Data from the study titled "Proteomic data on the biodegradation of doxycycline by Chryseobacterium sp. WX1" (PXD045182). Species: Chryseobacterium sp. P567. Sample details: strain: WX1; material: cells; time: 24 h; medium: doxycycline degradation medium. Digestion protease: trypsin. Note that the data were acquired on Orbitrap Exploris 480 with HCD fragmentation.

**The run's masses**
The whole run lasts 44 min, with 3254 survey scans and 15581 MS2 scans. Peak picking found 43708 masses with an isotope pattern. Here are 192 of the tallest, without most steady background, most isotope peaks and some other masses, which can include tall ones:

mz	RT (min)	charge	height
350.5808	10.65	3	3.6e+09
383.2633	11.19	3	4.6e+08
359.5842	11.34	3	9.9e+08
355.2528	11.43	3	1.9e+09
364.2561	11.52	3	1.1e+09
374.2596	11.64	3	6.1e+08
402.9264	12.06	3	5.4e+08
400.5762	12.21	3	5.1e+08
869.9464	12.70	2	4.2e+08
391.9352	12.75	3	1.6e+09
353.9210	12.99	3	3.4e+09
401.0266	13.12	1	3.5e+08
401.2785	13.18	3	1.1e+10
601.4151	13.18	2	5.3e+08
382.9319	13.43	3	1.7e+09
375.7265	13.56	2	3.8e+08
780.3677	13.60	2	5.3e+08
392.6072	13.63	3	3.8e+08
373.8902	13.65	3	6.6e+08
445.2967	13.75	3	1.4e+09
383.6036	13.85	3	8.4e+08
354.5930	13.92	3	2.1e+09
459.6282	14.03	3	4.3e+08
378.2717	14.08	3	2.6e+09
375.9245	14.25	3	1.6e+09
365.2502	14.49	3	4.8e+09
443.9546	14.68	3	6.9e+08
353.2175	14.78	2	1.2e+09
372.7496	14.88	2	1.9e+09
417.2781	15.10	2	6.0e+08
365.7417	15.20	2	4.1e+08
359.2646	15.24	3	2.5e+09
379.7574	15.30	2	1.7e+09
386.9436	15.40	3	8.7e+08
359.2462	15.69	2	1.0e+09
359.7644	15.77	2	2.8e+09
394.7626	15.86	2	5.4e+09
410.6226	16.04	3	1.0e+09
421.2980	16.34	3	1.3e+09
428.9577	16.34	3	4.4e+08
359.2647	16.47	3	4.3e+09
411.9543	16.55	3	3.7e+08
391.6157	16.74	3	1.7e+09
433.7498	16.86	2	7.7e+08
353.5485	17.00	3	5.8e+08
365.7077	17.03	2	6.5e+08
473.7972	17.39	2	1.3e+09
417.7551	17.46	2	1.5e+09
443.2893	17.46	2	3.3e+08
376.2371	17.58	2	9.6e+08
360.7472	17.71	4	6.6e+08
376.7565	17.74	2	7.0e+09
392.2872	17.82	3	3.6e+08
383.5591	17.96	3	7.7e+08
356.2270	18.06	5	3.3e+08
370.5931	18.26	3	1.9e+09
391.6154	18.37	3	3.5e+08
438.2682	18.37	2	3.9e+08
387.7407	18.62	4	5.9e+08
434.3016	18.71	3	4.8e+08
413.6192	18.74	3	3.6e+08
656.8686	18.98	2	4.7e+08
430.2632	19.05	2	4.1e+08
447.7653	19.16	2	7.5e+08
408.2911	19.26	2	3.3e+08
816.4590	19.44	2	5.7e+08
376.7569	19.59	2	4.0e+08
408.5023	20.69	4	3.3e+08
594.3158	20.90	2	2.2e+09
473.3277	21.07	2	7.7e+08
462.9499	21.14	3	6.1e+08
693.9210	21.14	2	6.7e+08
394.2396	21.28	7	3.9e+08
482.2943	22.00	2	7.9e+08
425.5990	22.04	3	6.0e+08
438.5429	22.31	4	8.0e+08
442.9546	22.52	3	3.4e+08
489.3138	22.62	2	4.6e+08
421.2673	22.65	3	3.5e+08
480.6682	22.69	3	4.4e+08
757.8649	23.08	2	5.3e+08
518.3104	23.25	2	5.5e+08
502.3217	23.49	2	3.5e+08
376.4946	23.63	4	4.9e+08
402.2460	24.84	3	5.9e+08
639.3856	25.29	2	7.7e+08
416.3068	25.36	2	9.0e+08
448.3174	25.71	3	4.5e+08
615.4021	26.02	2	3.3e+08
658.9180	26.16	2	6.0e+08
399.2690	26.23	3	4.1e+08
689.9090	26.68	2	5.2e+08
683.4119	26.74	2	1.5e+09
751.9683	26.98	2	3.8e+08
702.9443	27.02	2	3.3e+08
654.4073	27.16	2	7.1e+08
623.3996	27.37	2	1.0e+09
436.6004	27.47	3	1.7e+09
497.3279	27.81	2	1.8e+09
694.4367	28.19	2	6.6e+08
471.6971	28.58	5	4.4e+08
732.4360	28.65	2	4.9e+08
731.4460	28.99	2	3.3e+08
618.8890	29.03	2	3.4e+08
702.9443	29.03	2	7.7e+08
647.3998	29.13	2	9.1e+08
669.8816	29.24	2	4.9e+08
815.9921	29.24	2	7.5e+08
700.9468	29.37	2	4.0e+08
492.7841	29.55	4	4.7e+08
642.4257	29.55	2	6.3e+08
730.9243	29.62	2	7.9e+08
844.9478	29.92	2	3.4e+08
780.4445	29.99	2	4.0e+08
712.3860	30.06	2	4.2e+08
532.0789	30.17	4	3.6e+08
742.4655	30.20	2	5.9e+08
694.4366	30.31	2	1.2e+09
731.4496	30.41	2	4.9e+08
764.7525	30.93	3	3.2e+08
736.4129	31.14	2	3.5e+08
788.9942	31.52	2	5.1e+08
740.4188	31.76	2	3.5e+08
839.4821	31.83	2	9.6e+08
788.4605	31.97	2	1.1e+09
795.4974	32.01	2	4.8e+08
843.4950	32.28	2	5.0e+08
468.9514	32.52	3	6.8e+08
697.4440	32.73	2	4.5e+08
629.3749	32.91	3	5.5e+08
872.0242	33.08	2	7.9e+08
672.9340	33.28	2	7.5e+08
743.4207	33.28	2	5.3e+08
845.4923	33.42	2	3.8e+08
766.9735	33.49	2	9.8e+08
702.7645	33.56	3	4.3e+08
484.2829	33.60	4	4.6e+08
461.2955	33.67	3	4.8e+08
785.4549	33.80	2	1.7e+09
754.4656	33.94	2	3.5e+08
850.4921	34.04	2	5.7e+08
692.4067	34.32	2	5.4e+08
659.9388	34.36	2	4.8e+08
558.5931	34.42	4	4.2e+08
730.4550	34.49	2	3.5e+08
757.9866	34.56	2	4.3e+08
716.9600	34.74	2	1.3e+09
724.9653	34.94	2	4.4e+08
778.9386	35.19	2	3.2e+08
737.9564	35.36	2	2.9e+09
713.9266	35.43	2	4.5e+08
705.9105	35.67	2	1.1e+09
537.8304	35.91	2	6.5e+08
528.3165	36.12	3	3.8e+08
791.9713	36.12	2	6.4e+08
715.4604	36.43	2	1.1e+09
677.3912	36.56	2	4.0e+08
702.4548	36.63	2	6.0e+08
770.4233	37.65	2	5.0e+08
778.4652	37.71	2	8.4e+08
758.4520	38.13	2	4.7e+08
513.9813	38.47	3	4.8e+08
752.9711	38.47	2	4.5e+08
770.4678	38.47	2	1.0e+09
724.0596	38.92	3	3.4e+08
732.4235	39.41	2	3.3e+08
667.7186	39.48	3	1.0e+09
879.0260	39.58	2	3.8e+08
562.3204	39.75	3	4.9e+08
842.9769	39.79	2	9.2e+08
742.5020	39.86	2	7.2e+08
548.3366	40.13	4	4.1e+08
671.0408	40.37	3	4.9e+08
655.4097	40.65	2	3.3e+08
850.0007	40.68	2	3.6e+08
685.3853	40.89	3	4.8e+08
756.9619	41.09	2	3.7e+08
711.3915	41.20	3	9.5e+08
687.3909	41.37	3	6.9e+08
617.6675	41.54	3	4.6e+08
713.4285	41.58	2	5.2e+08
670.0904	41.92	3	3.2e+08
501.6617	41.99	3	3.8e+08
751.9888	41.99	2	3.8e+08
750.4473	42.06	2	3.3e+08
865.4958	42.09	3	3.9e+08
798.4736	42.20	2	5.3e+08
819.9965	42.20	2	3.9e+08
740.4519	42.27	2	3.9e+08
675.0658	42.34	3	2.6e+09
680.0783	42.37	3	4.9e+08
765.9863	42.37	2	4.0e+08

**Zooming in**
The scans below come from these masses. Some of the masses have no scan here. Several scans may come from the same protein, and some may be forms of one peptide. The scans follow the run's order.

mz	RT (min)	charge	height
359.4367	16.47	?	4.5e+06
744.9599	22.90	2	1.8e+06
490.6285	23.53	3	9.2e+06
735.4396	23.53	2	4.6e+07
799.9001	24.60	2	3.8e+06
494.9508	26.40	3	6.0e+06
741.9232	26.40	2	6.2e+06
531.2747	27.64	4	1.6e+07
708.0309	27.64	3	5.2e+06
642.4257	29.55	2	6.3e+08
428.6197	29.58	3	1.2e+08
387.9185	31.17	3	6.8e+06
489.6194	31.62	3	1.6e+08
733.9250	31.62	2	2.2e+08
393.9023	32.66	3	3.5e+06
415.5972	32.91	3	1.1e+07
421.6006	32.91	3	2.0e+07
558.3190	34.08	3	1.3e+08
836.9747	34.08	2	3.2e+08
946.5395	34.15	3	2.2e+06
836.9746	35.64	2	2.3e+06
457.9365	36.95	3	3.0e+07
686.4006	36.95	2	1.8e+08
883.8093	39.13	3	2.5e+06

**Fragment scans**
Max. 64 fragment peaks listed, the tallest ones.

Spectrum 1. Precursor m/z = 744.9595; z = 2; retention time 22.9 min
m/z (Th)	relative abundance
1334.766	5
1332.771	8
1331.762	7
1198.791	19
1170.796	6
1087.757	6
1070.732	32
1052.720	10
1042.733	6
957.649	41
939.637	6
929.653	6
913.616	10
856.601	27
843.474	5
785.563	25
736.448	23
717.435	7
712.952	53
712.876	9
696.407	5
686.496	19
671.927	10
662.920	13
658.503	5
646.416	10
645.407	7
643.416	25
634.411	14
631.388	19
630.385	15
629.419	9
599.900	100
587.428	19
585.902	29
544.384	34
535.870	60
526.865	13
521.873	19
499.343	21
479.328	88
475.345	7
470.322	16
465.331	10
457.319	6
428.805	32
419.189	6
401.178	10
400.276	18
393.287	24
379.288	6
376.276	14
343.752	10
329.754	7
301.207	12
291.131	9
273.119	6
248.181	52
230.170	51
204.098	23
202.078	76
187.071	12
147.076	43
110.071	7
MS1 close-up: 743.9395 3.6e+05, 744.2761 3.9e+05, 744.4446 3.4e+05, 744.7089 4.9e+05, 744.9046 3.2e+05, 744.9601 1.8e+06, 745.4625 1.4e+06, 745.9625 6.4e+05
Proposed peptide: (tmt)-K(tmt)VVATLQSGQ (99%)
Protein: DUF4295 domain-containing protein (EU348_05880, A0A411DK50, Chryseobacterium indologenes)
Interpreted peaks: b7++ = 599.900 | b5++ = 479.328 | b6++ = 535.870 | tag ion = 230.170 | y1 = 147.076 | b5 = 957.649 | b6 = 1070.732 | b4 = 856.601 | b3 = 785.563 | b8++ = 643.416 | y2 = 204.098 | precursor-NH3++ = 736.448 | b1 = 587.428 | b2 = 686.496 | b7 = 1198.791 | b5-H2O++ = 470.322 | b8-H2O++ = 634.411 | b9-H2O++ = 662.920 | b6-H2O++ = 526.865 | y2-NH3 = 187.071 | y4-H2O = 401.178 | b6-H2O = 1052.720 | b9++ = 671.927 | y3 = 291.131 | b5-H2O = 939.637 | y3-H2O = 273.119 | y4 = 419.189 | a6 = 1042.733 | a5 = 929.653 | a7 = 1170.796 | a2 = 658.503

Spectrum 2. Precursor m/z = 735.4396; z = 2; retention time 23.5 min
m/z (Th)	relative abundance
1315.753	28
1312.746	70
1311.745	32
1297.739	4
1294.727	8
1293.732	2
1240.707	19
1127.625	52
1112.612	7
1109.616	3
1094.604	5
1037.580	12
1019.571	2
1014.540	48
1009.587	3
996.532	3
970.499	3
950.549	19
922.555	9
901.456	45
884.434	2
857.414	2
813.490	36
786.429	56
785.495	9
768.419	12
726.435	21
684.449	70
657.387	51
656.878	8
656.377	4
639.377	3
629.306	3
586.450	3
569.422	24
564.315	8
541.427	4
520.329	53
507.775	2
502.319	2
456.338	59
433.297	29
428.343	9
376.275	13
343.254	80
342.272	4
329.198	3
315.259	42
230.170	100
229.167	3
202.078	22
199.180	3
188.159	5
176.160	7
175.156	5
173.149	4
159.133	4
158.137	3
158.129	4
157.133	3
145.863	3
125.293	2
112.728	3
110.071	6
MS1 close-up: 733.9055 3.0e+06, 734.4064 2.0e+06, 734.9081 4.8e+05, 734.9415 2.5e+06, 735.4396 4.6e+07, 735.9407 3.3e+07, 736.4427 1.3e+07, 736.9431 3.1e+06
Proposed peptide: (tmt)-IIIDEHSGK(tmt) (99%)
Protein: Zinc ribbon domain (EU348_08440, A0A411DLF6, Chryseobacterium indologenes)
Interpreted peaks: tag ion = 230.170 | b1 = 343.254 | b4 = 684.449 | b2 = 456.338 | y5 = 786.429 | y3 = 520.329 | y8 = 1127.625 | y4 = 657.387 | y7 = 1014.540 | y6 = 901.456 | a1 = 315.259 | b5 = 813.490 | y2 = 433.297 | b3 = 569.422 | precursor-H2O++ = 726.435 | b6 = 950.549 | y1 = 376.275 | b7 = 1037.580 | y5-H2O = 768.419 | a5 = 785.495 | a6 = 922.555 | a2 = 428.343 | y8++ = 564.315 | immonium H = 110.071 | b8 = 1094.604 | a3 = 541.427 | y4++ = 329.198 | a7 = 1009.587 | y8-H2O = 1109.616 | y4-H2O = 639.377 | y7-H2O = 996.532 | b7-H2O = 1019.571 | y7++ = 507.775 | y6-NH3 = 884.434 | y3-H2O = 502.319

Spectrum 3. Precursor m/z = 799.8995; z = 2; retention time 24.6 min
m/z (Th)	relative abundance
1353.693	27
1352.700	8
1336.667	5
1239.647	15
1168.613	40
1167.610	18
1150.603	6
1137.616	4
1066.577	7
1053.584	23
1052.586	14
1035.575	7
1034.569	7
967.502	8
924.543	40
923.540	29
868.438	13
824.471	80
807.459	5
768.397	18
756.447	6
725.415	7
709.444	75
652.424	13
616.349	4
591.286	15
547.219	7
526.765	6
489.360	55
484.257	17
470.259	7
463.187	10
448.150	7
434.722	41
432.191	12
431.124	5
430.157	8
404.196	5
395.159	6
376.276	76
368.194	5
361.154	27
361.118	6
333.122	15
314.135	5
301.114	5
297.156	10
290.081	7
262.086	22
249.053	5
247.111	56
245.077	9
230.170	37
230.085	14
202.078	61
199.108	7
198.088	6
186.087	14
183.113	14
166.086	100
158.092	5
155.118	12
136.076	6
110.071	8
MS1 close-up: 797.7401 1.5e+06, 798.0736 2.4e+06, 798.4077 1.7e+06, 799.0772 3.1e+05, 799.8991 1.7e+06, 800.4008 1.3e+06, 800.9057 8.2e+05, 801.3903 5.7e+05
Proposed peptide: VM(ox)NADEVDGYLK(tmt) (99%)
Protein: DUF4295 domain-containing protein (EU348_05880, A0A411DK50, Chryseobacterium indologenes)
Interpreted peaks: y5 = 824.471 | y1 = 376.276 | y4 = 709.444 | b2 = 247.111 | y2 = 489.360 | tag ion = 230.170 | y6 = 923.540 | b3 = 361.154 | M(ox)N internal = 262.086 | y8 = 1167.610 | M(ox)NA internal = 333.122 | y7 = 1052.586 | b2-CH4SO = 183.113 | NA internal = 186.087 | y3 = 652.424 | b4 = 432.191 | b3-CH4SO = 297.156 | DE internal = 245.077 | NADE internal = 430.157 | y10 = 1352.700 | b5 = 547.219 | y7-H2O 13C = 1035.575 | y7-H2O = 1034.569 | M(ox)NAD internal = 448.150 | immonium Y = 136.076 | a4 = 404.196 | NA-CO internal = 158.092 | NAD internal = 301.114 | b4-CH4SO = 368.194

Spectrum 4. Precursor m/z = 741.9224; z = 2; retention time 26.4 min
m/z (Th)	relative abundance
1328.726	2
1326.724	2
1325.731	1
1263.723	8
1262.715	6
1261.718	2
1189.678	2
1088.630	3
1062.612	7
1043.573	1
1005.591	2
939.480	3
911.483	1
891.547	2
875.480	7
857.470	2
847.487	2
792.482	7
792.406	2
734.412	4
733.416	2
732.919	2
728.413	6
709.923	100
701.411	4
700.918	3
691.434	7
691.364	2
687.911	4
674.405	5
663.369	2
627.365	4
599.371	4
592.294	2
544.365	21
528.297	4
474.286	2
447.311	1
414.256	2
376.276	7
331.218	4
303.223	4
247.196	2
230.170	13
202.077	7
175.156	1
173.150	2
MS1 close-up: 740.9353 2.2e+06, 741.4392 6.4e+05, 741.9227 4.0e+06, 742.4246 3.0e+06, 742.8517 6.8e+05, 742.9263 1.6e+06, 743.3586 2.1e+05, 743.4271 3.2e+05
Proposed peptide: (tmt)-TM(ox)NVTFPAK(tmt) (99%)
Protein: YceI family protein (EU348_01150, A0A411DHL6, Chryseobacterium indologenes)
Interpreted peaks: precursor-CH4SO++ = 709.923 | y3 = 544.365 | tag ion = 230.170 | y5 = 792.482 | y1 = 376.276 | y4 = 691.434 | b6-CH4SO = 875.480 | b5-CH4SO = 728.413 | y4-NH3 = 674.405 | b4-CH4SO = 627.365 | b3-CH4SO = 528.297 | b1 = 331.218 | a1 = 303.223 | y8-CH4SO = 1088.630 | b6 = 939.480 | y7 = 1005.591 | b4 = 691.364 | y6 = 891.547 | b2-CH4SO = 414.256 | b5 = 792.406 | precursor-NH3++ = 733.416 | b3 = 592.294 | a4 = 663.369 | precursor-H2O++ = 732.919 | b8-CH4SO = 1043.573 | y2 = 447.311 | a6 = 911.483

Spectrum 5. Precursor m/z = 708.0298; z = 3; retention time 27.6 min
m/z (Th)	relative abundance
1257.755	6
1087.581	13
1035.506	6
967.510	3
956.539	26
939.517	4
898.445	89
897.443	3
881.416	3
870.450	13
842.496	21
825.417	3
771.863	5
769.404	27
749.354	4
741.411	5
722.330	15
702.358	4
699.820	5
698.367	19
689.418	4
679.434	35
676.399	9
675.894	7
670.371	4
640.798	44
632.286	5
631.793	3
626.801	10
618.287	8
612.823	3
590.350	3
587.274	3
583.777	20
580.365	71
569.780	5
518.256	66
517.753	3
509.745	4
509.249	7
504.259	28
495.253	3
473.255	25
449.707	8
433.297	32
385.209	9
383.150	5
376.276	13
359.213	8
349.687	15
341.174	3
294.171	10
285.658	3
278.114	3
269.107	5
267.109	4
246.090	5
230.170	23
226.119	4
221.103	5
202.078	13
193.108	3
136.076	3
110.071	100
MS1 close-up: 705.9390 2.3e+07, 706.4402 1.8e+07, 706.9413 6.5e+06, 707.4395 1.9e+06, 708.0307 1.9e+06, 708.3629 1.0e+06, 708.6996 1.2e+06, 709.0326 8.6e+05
Proposed peptide: (tmt)-ENPQAEHMNYVFGK(tmt) (99%)
Protein: Phenylacetic acid degradation bifunctional protein PaaZ (paaZ, A0A411DSJ9, Chryseobacterium indologenes)
Interpreted peaks: immonium H = 110.071 | b6 = 898.445 | y3 = 580.365 | b7++ = 518.256 | b9++ = 640.798 | y4 = 679.434 | y2 = 433.297 | b5 = 769.404 | y6 = 956.539 | b2 = 473.255 | tag ion = 230.170 | y5 = 842.496 | b8++ = 583.777 | b4 = 698.367 | b10++ = 722.330 | y1 = 376.276 | y7 = 1087.581 | a6 = 870.450 | b1 = 359.213 | b7-H2O++ = 509.249 | b7 = 1035.506 | b9-NH3++ = 632.286 | HM internal = 269.107 | MN internal = 246.090 | a5 = 741.411 | b11++ = 771.863 | HMN internal = 383.150 | b7-NH3++ = 509.745 | a4 = 670.371 | PQ internal = 226.119 | EH internal = 267.109 | precursor-NH3+++ = 702.358 | y6-NH3 = 939.517 | immonium Y = 136.076 | b6-NH3 = 881.416 | y12++ = 825.417 | NY internal = 278.114 | y8++ = 612.823 | b9-H2O++ = 631.793

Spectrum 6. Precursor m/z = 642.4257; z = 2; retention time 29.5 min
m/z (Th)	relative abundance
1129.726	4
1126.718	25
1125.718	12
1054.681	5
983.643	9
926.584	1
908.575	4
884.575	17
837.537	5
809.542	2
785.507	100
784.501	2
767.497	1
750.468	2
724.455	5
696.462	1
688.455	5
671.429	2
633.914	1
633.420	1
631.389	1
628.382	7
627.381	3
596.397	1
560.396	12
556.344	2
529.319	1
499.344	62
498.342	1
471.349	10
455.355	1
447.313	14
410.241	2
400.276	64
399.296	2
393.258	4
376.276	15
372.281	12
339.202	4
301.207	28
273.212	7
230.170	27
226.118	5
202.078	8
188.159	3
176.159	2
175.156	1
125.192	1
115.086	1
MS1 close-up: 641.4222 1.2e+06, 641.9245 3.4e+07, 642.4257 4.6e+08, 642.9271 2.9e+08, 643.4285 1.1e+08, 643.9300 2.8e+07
Proposed peptide: (tmt)-AVVPQLAK(tmt) (99%)
Protein: Large ribosomal subunit protein bL32 (rpmF, A0A0N1KR88, Chryseobacterium indologenes)
Interpreted peaks: y5 = 785.507 | b2 = 400.276 | b3 = 499.344 | b1 = 301.207 | tag ion = 230.170 | y6 = 884.575 | y1 = 376.276 | y2 = 447.313 | y3 = 560.396 | a2 = 372.281 | a3 = 471.349 | y7 = 983.643 | a1 = 273.212 | y4 = 688.455 | b6 = 837.537 | b5 = 724.455 | PQ internal = 226.118 | b7 = 908.575 | y5++ = 393.258 | PQL internal = 339.202 | PQLA internal = 410.241 | y4-NH3 = 671.429 | a6 = 809.542 | precursor-NH3++ = 633.914 | a5 = 696.462 | precursor-H2O++ = 633.420 | b4 = 596.397

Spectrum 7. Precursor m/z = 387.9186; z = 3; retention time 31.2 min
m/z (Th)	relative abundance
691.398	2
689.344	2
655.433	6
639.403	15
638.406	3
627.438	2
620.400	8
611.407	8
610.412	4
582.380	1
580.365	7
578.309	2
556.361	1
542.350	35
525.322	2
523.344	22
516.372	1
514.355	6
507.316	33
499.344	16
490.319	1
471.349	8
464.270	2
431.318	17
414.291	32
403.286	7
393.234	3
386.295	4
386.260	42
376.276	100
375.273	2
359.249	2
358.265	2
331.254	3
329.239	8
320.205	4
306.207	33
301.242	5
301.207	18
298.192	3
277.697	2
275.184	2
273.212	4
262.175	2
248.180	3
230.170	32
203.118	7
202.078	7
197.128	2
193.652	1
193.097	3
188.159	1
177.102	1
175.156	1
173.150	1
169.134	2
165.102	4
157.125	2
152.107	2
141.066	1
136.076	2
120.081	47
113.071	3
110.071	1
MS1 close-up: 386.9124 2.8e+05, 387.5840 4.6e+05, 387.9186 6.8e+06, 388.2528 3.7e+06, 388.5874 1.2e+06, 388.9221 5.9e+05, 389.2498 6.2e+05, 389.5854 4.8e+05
Proposed peptide: (tmt)-VGLT(-h2o)GFK(tmt) (90%)
Protein: Phospho-sugar mutase (EU348_11380, A0A411DN03, Chryseobacterium indologenes)
Interpreted peaks: y1 = 376.276 | immonium F = 120.081 | b2 = 386.260 | tag ion = 230.170 | y2 = 523.344 | b3 = 499.344 | b5 = 639.403 | a5 = 611.407 | a3 = 471.349 | b1 = 329.239 | y3 = 580.365 | a1 = 301.242 | T(-h2o)G-CO internal = 113.071 | LT(-h2o)-CO internal = 169.134 | LT(-h2o) internal = 197.128 | y1-NH3 = 359.249 | a2 = 358.265 | y2++ = 262.175 | T(-h2o)G internal = 141.066 | b4 = 582.380

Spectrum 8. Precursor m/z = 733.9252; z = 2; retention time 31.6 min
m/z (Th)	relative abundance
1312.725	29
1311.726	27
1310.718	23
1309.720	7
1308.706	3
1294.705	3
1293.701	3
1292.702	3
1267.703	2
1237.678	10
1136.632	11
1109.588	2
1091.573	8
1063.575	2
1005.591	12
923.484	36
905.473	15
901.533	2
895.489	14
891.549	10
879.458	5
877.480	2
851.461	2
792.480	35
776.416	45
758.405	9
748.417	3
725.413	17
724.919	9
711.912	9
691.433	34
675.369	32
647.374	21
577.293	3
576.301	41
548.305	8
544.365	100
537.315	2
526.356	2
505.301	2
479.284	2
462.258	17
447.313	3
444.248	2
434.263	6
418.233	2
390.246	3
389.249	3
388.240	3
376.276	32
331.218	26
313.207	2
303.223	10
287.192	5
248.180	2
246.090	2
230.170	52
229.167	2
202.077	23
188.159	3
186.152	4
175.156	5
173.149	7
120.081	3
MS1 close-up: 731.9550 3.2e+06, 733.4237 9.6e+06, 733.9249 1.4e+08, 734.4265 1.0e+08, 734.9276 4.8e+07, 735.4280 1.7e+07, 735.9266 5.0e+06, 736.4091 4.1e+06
Relative to scan 4, this peptide measures about 15.99 Da lighter. Shared peaks include scan 4's b1, y1, y2, y3, y4, y5, y6 and y7. Shifted by that mass: that scan's b3 to 576.301, b4 to 675.369, b5 to 776.416, b6 to 923.484.
Proposed peptide: (tmt)-TMNVTFPAK(tmt) (99%)
Protein: YceI family protein (EU348_01150, A0A411DHL6, Chryseobacterium indologenes)
Interpreted peaks: y3 = 544.365 | tag ion = 230.170 | b5 = 776.416 | b3 = 576.301 | b6 = 923.484 | y5 = 792.480 | y4 = 691.433 | b4 = 675.369 | y1 = 376.276 | b1 = 331.218 | a4 = 647.374 | precursor-NH3++ = 725.413 | b2 = 462.258 | b6-H2O = 905.473 | a6 = 895.489 | y7 = 1005.591 | y8 = 1136.632 | a1 = 303.223 | y6 = 891.549 | b5-H2O = 758.405 | precursor-H2O++ = 724.919 | a3 = 548.305 | b8 = 1091.573 | a2 = 434.263 | y2 = 447.313 | a5 = 748.417 | immonium F = 120.081 | y3-H2O = 526.356 | MN internal = 246.090 | b2-H2O = 444.248 | a8 = 1063.575

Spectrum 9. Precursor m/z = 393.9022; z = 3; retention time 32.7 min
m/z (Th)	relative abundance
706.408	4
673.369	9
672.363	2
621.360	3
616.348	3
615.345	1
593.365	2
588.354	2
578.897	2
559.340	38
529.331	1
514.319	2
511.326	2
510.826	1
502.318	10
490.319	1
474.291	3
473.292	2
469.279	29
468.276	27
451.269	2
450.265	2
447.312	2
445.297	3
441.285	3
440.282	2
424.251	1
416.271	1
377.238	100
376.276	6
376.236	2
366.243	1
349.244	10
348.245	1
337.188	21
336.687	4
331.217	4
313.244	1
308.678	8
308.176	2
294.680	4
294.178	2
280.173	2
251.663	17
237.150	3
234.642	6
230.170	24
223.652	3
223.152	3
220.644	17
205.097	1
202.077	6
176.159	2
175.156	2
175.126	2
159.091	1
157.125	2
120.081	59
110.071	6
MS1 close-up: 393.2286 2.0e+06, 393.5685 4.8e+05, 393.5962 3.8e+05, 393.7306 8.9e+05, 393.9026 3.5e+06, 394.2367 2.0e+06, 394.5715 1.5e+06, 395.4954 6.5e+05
Proposed peptide: (tmt)-FPFGGS(-h2o)K(tmt) (90%)
Protein: Aldehyde dehydrogenase family protein (EG352_12460, A0AAD0YX26, Chryseobacterium indologenes)
Interpreted peaks: b1 = 377.238 | immonium F = 120.081 | y4 = 559.340 | tag ion = 230.170 | y3++ = 251.663 | a1 = 349.244 | y3 = 502.318 | y1 = 376.276 | y5 = 706.408 | b2 = 474.291 | y2++ = 223.152 | b3 = 621.360 | y2 = 445.297 | a3 = 593.365 | y4++ = 280.173 | FG internal = 205.097

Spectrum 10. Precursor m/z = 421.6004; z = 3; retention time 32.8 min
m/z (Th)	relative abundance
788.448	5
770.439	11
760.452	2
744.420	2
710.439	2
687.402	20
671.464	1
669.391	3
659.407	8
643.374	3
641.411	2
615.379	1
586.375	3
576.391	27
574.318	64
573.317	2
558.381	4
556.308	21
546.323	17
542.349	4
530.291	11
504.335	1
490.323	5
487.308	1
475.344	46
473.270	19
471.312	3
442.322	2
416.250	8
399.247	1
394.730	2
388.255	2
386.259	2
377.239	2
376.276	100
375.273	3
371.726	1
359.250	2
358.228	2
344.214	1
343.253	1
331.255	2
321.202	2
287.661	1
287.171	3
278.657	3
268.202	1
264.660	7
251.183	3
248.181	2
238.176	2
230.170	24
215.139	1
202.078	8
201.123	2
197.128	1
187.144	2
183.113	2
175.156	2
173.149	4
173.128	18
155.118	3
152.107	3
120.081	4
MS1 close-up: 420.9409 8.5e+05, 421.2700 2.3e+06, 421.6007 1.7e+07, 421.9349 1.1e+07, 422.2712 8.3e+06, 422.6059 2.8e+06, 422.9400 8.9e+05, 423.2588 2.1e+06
Proposed peptide: (tmt)-WGTLTVK(tmt) (99%)
Protein: YceI family protein (EU348_01150, A0A411DHL6, Chryseobacterium indologenes)
Interpreted peaks: y1 = 376.276 | b3 = 574.318 | y2 = 475.344 | y3 = 576.391 | tag ion = 230.170 | b3-H2O = 556.308 | b4 = 687.402 | b2 = 473.270 | TV-CO internal = 173.128 | a3 = 546.323 | b5-H2O = 770.439 | a4 = 659.407 | b1 = 416.250 | b5 = 788.448 | y3-H2O = 558.381 | b4-H2O = 669.391 | a1 = 388.255 | TV internal = 201.123 | TV-H2O internal = 183.113 | TL-CO internal = 187.144 | y1-NH3 = 359.250 | a5 = 760.452 | y2++ = 238.176 | TL internal = 215.139 | y4-H2O = 671.464 | TL-H2O internal = 197.128

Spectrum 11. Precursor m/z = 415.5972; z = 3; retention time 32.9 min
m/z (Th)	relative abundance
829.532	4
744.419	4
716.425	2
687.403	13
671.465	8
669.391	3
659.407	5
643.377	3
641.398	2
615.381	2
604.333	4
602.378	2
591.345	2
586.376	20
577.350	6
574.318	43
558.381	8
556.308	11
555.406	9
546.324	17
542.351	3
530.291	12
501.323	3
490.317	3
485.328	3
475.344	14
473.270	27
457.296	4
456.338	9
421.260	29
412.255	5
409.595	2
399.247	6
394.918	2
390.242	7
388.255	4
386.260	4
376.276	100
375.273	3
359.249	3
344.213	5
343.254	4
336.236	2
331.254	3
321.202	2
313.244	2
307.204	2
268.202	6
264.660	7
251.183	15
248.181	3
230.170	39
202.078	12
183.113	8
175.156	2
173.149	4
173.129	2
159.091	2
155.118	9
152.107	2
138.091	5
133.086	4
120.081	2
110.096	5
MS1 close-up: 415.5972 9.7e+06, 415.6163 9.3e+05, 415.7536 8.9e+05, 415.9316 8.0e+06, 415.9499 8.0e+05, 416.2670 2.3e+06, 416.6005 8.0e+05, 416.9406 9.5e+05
Relative to scan 10, the neutral mass is about 18.01 Da lighter. The peaks in common include that scan's b2, b3, b4, y1 and y2. Shifted by that mass: that scan's y3 to 558.381.
Proposed peptide: (tmt)-WGTLT(-h2o)VK(tmt) (90%)
Protein: YceI family protein (EU348_01150, A0A411DHL6, Chryseobacterium indologenes)
Interpreted peaks: y1 = 376.276 | b3 = 574.318 | tag ion = 230.170 | b2 = 473.270 | a3 = 546.324 | y2 = 475.344 | b4 = 687.403 | b3-H2O = 556.308 | T(-h2o)V-CO internal = 155.118 | y4 = 671.465 | T(-h2o)V internal = 183.113 | y3 = 558.381 | a4 = 659.407 | y6 = 829.532 | a1 = 388.255 | b4-H2O = 669.391 | y1-NH3 = 359.249 | precursor-H2O+++ = 409.595 | immonium W = 159.091 | y4++ = 336.236

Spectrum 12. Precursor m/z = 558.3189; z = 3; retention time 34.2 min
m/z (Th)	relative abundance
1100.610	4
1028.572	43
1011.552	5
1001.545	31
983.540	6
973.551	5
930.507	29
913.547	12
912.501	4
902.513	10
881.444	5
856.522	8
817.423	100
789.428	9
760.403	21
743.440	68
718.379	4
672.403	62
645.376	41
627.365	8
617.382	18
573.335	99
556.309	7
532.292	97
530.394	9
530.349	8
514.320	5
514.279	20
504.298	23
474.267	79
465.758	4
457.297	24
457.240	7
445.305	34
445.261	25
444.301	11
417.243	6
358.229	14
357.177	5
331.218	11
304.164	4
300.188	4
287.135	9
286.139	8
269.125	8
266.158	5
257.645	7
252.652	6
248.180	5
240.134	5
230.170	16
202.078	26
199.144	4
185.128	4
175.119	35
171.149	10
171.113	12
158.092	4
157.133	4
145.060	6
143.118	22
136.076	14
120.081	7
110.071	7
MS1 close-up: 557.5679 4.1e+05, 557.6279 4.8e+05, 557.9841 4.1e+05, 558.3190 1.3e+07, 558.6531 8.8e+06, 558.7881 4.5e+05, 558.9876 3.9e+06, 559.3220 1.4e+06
Proposed peptide: (tmt)-TNSIN(deam)GLAVVGLER (99%)
Protein: Zinc ribbon domain (EU348_08440, A0A411DLF6, Chryseobacterium indologenes)
Interpreted peaks: b6 = 817.423 | y5 = 573.335 | b3 = 532.292 | y4 = 474.267 | y7 = 743.440 | y6 = 672.403 | y10 = 1028.572 | b4 = 645.376 | y1 = 175.119 | b8 = 1001.545 | b7 = 930.507 | b2 = 445.261 | a3 = 504.298 | GL-CO internal = 143.118 | b5 = 760.403 | b3-H2O = 514.279 | a4 = 617.382 | tag ion = 230.170 | GL internal = 171.113 | y9 = 913.547 | b1 = 331.218 | VV-CO internal = 171.149 | a7 = 902.513 | y2-NH3 = 287.135 | a6 = 789.428 | IN(deam)G internal = 286.139 | b4-H2O = 627.365 | y8 = 856.522 | y4-NH3 = 457.240 | y5-NH3 = 556.309 | y3 = 417.243 | b8-H2O = 983.540 | a8 = 973.551 | N(deam)GLA internal = 357.177 | y10-NH3 = 1011.552 | b9 = 1100.610 | LA internal = 185.128 | LA-CO internal = 157.133 | y2 = 304.164 | VV internal = 199.144 | y1-NH3 = 158.092 | b7-H2O = 912.501

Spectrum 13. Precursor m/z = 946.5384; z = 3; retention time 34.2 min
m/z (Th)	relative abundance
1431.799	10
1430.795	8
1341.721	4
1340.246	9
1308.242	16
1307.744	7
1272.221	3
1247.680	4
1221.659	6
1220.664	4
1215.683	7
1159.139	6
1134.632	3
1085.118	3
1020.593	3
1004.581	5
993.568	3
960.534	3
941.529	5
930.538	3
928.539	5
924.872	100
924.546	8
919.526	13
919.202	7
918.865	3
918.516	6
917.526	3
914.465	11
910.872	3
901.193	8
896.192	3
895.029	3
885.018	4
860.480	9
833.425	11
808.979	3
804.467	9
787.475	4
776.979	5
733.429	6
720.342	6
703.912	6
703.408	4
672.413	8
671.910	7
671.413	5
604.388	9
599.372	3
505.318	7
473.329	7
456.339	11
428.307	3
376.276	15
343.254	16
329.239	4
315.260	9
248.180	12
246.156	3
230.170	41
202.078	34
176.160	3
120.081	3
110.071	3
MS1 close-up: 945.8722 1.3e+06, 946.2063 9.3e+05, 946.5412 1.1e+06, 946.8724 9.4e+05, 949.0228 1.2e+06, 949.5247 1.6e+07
Proposed peptide: (tmt)-IITTEM(ox)NK(tmt)PISESIAEVEK(tmt) isolated at M+2 (95%)
Protein: Aldehyde dehydrogenase family protein (EG352_12460, A0AAD0YX26, Chryseobacterium indologenes)
Interpreted peaks: tag ion = 230.170 | b1 = 343.254 | y1 = 376.276 | b2 = 456.339 | y11 13C = 1431.799 | y5 = 804.467 | y3 = 604.388 | a1 = 315.260 | y11 = 1430.795 | y2 = 505.318 | b8++ 13C = 703.912 | b18-H2O++ = 1221.659 | y4 = 733.429 | y7 = 1004.581 | y9 = 1220.664 | b8++ = 703.408 | b5 = 787.475

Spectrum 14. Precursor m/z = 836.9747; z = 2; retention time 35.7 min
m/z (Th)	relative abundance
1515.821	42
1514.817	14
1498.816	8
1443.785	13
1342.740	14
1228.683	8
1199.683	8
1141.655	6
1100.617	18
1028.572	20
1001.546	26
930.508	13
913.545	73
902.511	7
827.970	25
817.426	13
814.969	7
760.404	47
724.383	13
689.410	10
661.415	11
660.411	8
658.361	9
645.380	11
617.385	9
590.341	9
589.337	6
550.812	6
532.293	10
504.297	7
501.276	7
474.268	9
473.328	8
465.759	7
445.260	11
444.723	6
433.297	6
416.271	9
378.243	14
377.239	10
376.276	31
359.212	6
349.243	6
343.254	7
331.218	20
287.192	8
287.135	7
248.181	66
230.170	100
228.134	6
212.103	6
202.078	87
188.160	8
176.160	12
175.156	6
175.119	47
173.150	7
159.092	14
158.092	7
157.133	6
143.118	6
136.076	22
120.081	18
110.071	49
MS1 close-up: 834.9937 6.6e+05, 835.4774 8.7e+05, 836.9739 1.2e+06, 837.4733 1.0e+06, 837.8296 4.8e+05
Same neutral mass as scan 12, in a different charge state, but 2 min later. The peaks in common include that scan's b6, b7, b8, b9, y1, y4, y9 and y10.
Proposed peptide: (tmt)-TNSIN(deam)GLAVVGLER (99%)
Protein: Zinc ribbon domain (EU348_08440, A0A411DLF6, Chryseobacterium indologenes)
Interpreted peaks: tag ion = 230.170 | y9 = 913.545 | y1 = 175.119 | b5 = 760.404 | b8 = 1001.546 | precursor-H2O++ = 827.970 | b1 = 331.218 | y10 = 1028.572 | b9 = 1100.617 | y13 = 1342.740 | b7 = 930.508 | b6 = 817.426 | b4 = 645.380 | b2 = 445.260 | b3 = 532.293 | a4 = 617.385 | y4 = 474.268 | y12 = 1228.683 | b10 = 1199.683 | a3 = 504.297 | a7 = 902.511 | y1-NH3 = 158.092 | y2-NH3 = 287.135 | y11 = 1141.655

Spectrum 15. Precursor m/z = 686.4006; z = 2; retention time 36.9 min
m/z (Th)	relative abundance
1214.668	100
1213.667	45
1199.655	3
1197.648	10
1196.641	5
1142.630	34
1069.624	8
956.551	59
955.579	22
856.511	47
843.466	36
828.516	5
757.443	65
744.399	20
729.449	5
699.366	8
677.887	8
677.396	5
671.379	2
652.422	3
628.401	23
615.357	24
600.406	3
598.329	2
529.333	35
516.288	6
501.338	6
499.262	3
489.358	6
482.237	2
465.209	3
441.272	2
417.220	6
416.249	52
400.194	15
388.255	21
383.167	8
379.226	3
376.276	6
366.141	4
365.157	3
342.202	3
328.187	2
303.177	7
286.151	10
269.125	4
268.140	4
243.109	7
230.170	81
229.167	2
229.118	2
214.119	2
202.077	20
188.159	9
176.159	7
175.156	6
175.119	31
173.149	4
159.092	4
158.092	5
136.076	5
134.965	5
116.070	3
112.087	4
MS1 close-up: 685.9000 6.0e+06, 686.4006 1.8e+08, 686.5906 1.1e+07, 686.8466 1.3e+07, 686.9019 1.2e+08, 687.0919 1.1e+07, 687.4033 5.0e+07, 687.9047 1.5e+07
Proposed peptide: (tmt)-WLVEVVNQR (99%)
Protein: Phenylacetic acid degradation bifunctional protein PaaZ (paaZ, A0A411DSJ9, Chryseobacterium indologenes)
Interpreted peaks: tag ion = 230.170 | b4 = 757.443 | y8 = 956.551 | b1 = 416.249 | b5 = 856.511 | y7 = 843.466 | b2 = 529.333 | y1 = 175.119 | y5 = 615.357 | b3 = 628.401 | b6 = 955.579 | a1 = 388.255 | y6 = 744.399 | y3-NH3 = 400.194 | y2-NH3 = 286.151 | b7 = 1069.624 | precursor-NH3++ = 677.887 | y2 = 303.177 | NQ internal = 243.109 | y3 = 417.220 | y4 = 516.288 | a2 = 501.338 | a5 = 828.516 | precursor-H2O++ = 677.396 | a4 = 729.449 | y1-NH3 = 158.092 | immonium R-NH3 = 112.087 | immonium W = 159.092 | a3 = 600.406 | y4-NH3 = 499.262 | LVE internal = 342.202 | VE internal = 229.118 | LVEV internal = 441.272 | VEV internal = 328.187 | VN internal = 214.119 | y5-NH3 = 598.329

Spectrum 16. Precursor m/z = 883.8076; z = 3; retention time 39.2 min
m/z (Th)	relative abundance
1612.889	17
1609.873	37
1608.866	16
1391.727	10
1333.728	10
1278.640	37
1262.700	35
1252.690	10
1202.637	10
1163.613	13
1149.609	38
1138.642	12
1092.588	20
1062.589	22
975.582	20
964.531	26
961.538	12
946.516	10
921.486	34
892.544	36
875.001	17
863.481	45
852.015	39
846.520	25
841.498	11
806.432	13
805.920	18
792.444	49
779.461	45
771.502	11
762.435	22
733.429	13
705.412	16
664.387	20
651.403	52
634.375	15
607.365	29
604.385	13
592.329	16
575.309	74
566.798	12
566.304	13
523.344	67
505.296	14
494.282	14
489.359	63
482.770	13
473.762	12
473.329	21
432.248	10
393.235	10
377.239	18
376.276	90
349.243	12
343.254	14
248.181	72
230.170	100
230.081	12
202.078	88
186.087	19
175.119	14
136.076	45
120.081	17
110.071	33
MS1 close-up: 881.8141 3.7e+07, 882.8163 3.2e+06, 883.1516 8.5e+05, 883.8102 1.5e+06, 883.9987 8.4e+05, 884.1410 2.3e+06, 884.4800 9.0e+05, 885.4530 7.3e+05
Proposed peptide: (tmt)-YTLGQATQGLANYM(ox)LQQFK(tmt) (99%)
Protein: Phospho-sugar mutase (EU348_11380, A0A411DN03, Chryseobacterium indologenes)
Interpreted peaks: tag ion = 230.170 | y1 = 376.276 | y2 = 523.344 | y3 = 651.403 | b5 = 792.444 | b6 = 863.481 | immonium Y = 136.076 | y4 = 779.461 | b9 = 1149.609 | y5 = 892.544 | b10 = 1262.700 | b3 = 607.365 | b7 = 964.531 | y4-NH3 = 762.435 | y6-CH4SO = 975.582 | b8 = 1092.588 | b4 = 664.387 | GQ internal = 186.087 | immonium F = 120.081 | y3-NH3 = 634.375 | b2 = 494.282 | y7-CH4SO = 1138.642 | b7-H2O = 946.516 | y7 = 1202.637 | y8-CH4SO = 1252.690 | b11 = 1333.728 | b1 = 393.235

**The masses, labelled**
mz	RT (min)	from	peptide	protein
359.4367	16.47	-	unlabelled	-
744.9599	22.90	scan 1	(tmt)-K(tmt)VVATLQSGQ	DUF4295 domain-containing protein (A0A411DK50)
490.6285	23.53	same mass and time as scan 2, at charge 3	(tmt)-IIIDEHSGK(tmt)	Zinc ribbon domain (A0A411DLF6)
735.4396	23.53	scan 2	(tmt)-IIIDEHSGK(tmt)	Zinc ribbon domain (A0A411DLF6)
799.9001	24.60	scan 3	VM(ox)NADEVDGYLK(tmt)	DUF4295 domain-containing protein (A0A411DK50)
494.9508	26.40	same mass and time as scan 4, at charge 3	(tmt)-TM(ox)NVTFPAK(tmt)	YceI family protein (A0A411DHL6)
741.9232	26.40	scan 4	(tmt)-TM(ox)NVTFPAK(tmt)	YceI family protein (A0A411DHL6)
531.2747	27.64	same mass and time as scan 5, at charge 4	(tmt)-ENPQAEHMNYVFGK(tmt)	paaZ
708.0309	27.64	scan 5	(tmt)-ENPQAEHMNYVFGK(tmt)	paaZ
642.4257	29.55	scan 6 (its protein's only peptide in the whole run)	(tmt)-AVVPQLAK(tmt)	rpmF (rests on one peptide)
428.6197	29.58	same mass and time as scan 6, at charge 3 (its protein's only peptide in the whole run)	(tmt)-AVVPQLAK(tmt)	rpmF (rests on one peptide)
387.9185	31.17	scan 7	(tmt)-VGLT(-h2o)GFK(tmt)	Phospho-sugar mutase (A0A411DN03)
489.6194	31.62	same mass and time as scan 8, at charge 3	(tmt)-TMNVTFPAK(tmt)	YceI family protein (A0A411DHL6)
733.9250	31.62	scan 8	(tmt)-TMNVTFPAK(tmt)	YceI family protein (A0A411DHL6)
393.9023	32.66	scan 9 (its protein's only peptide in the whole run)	(tmt)-FPFGGS(-h2o)K(tmt)	Aldehyde dehydrogenase family protein (A0AAD0YX26) (rests on one peptide)
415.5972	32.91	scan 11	(tmt)-WGTLT(-h2o)VK(tmt)	YceI family protein (A0A411DHL6)
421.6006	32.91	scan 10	(tmt)-WGTLTVK(tmt)	YceI family protein (A0A411DHL6)
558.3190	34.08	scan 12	(tmt)-TNSIN(deam)GLAVVGLER	Zinc ribbon domain (A0A411DLF6)
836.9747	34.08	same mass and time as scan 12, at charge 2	(tmt)-TNSIN(deam)GLAVVGLER	Zinc ribbon domain (A0A411DLF6)
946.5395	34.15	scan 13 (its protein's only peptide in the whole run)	(tmt)-IITTEM(ox)NK(tmt)PISESIAEVEK(tmt) isolated at M+2	Aldehyde dehydrogenase family protein (A0AAD0YX26) (rests on one peptide)
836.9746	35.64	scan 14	(tmt)-TNSIN(deam)GLAVVGLER	Zinc ribbon domain (A0A411DLF6)
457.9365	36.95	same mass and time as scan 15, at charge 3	(tmt)-WLVEVVNQR	paaZ
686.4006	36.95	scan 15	(tmt)-WLVEVVNQR	paaZ
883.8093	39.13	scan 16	(tmt)-YTLGQATQGLANYM(ox)LQQFK(tmt)	Phospho-sugar mutase (A0A411DN03)

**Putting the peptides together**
- Scans 1 and 3: 2 peptides of DUF4295 domain-containing protein (EU348_05880, A0A411DK50, Chryseobacterium indologenes). These scans cover residues 4-13 and 38-49 of its 50 residues.
- Scans 2, 12 and 14: 2 peptides of Zinc ribbon domain (EU348_08440, A0A411DLF6, Chryseobacterium indologenes). These scans cover residues 192-205 and 229-237 of its 258 residues.
- Scans 4, 8, 10 and 11: 2 peptides of YceI family protein (EU348_01150, A0A411DHL6, Chryseobacterium indologenes). These scans cover residues 67-73 and 166-174 of its 225 residues.
- Scans 5 and 15: 2 peptides of Phenylacetic acid degradation bifunctional protein PaaZ (paaZ, A0A411DSJ9, Chryseobacterium indologenes). These scans cover residues 653-661 and 794-807 of its 831 residues.
- Scans 7 and 16: 2 peptides of Phospho-sugar mutase (EU348_11380, A0A411DN03, Chryseobacterium indologenes). These scans cover residues 63-81 and 367-373 of its 571 residues.
- Scans 9 and 13: 2 peptides of Aldehyde dehydrogenase family protein (EG352_12460, A0AAD0YX26, Chryseobacterium indologenes). These scans cover residues 48-66 and 399-405 of its 430 residues.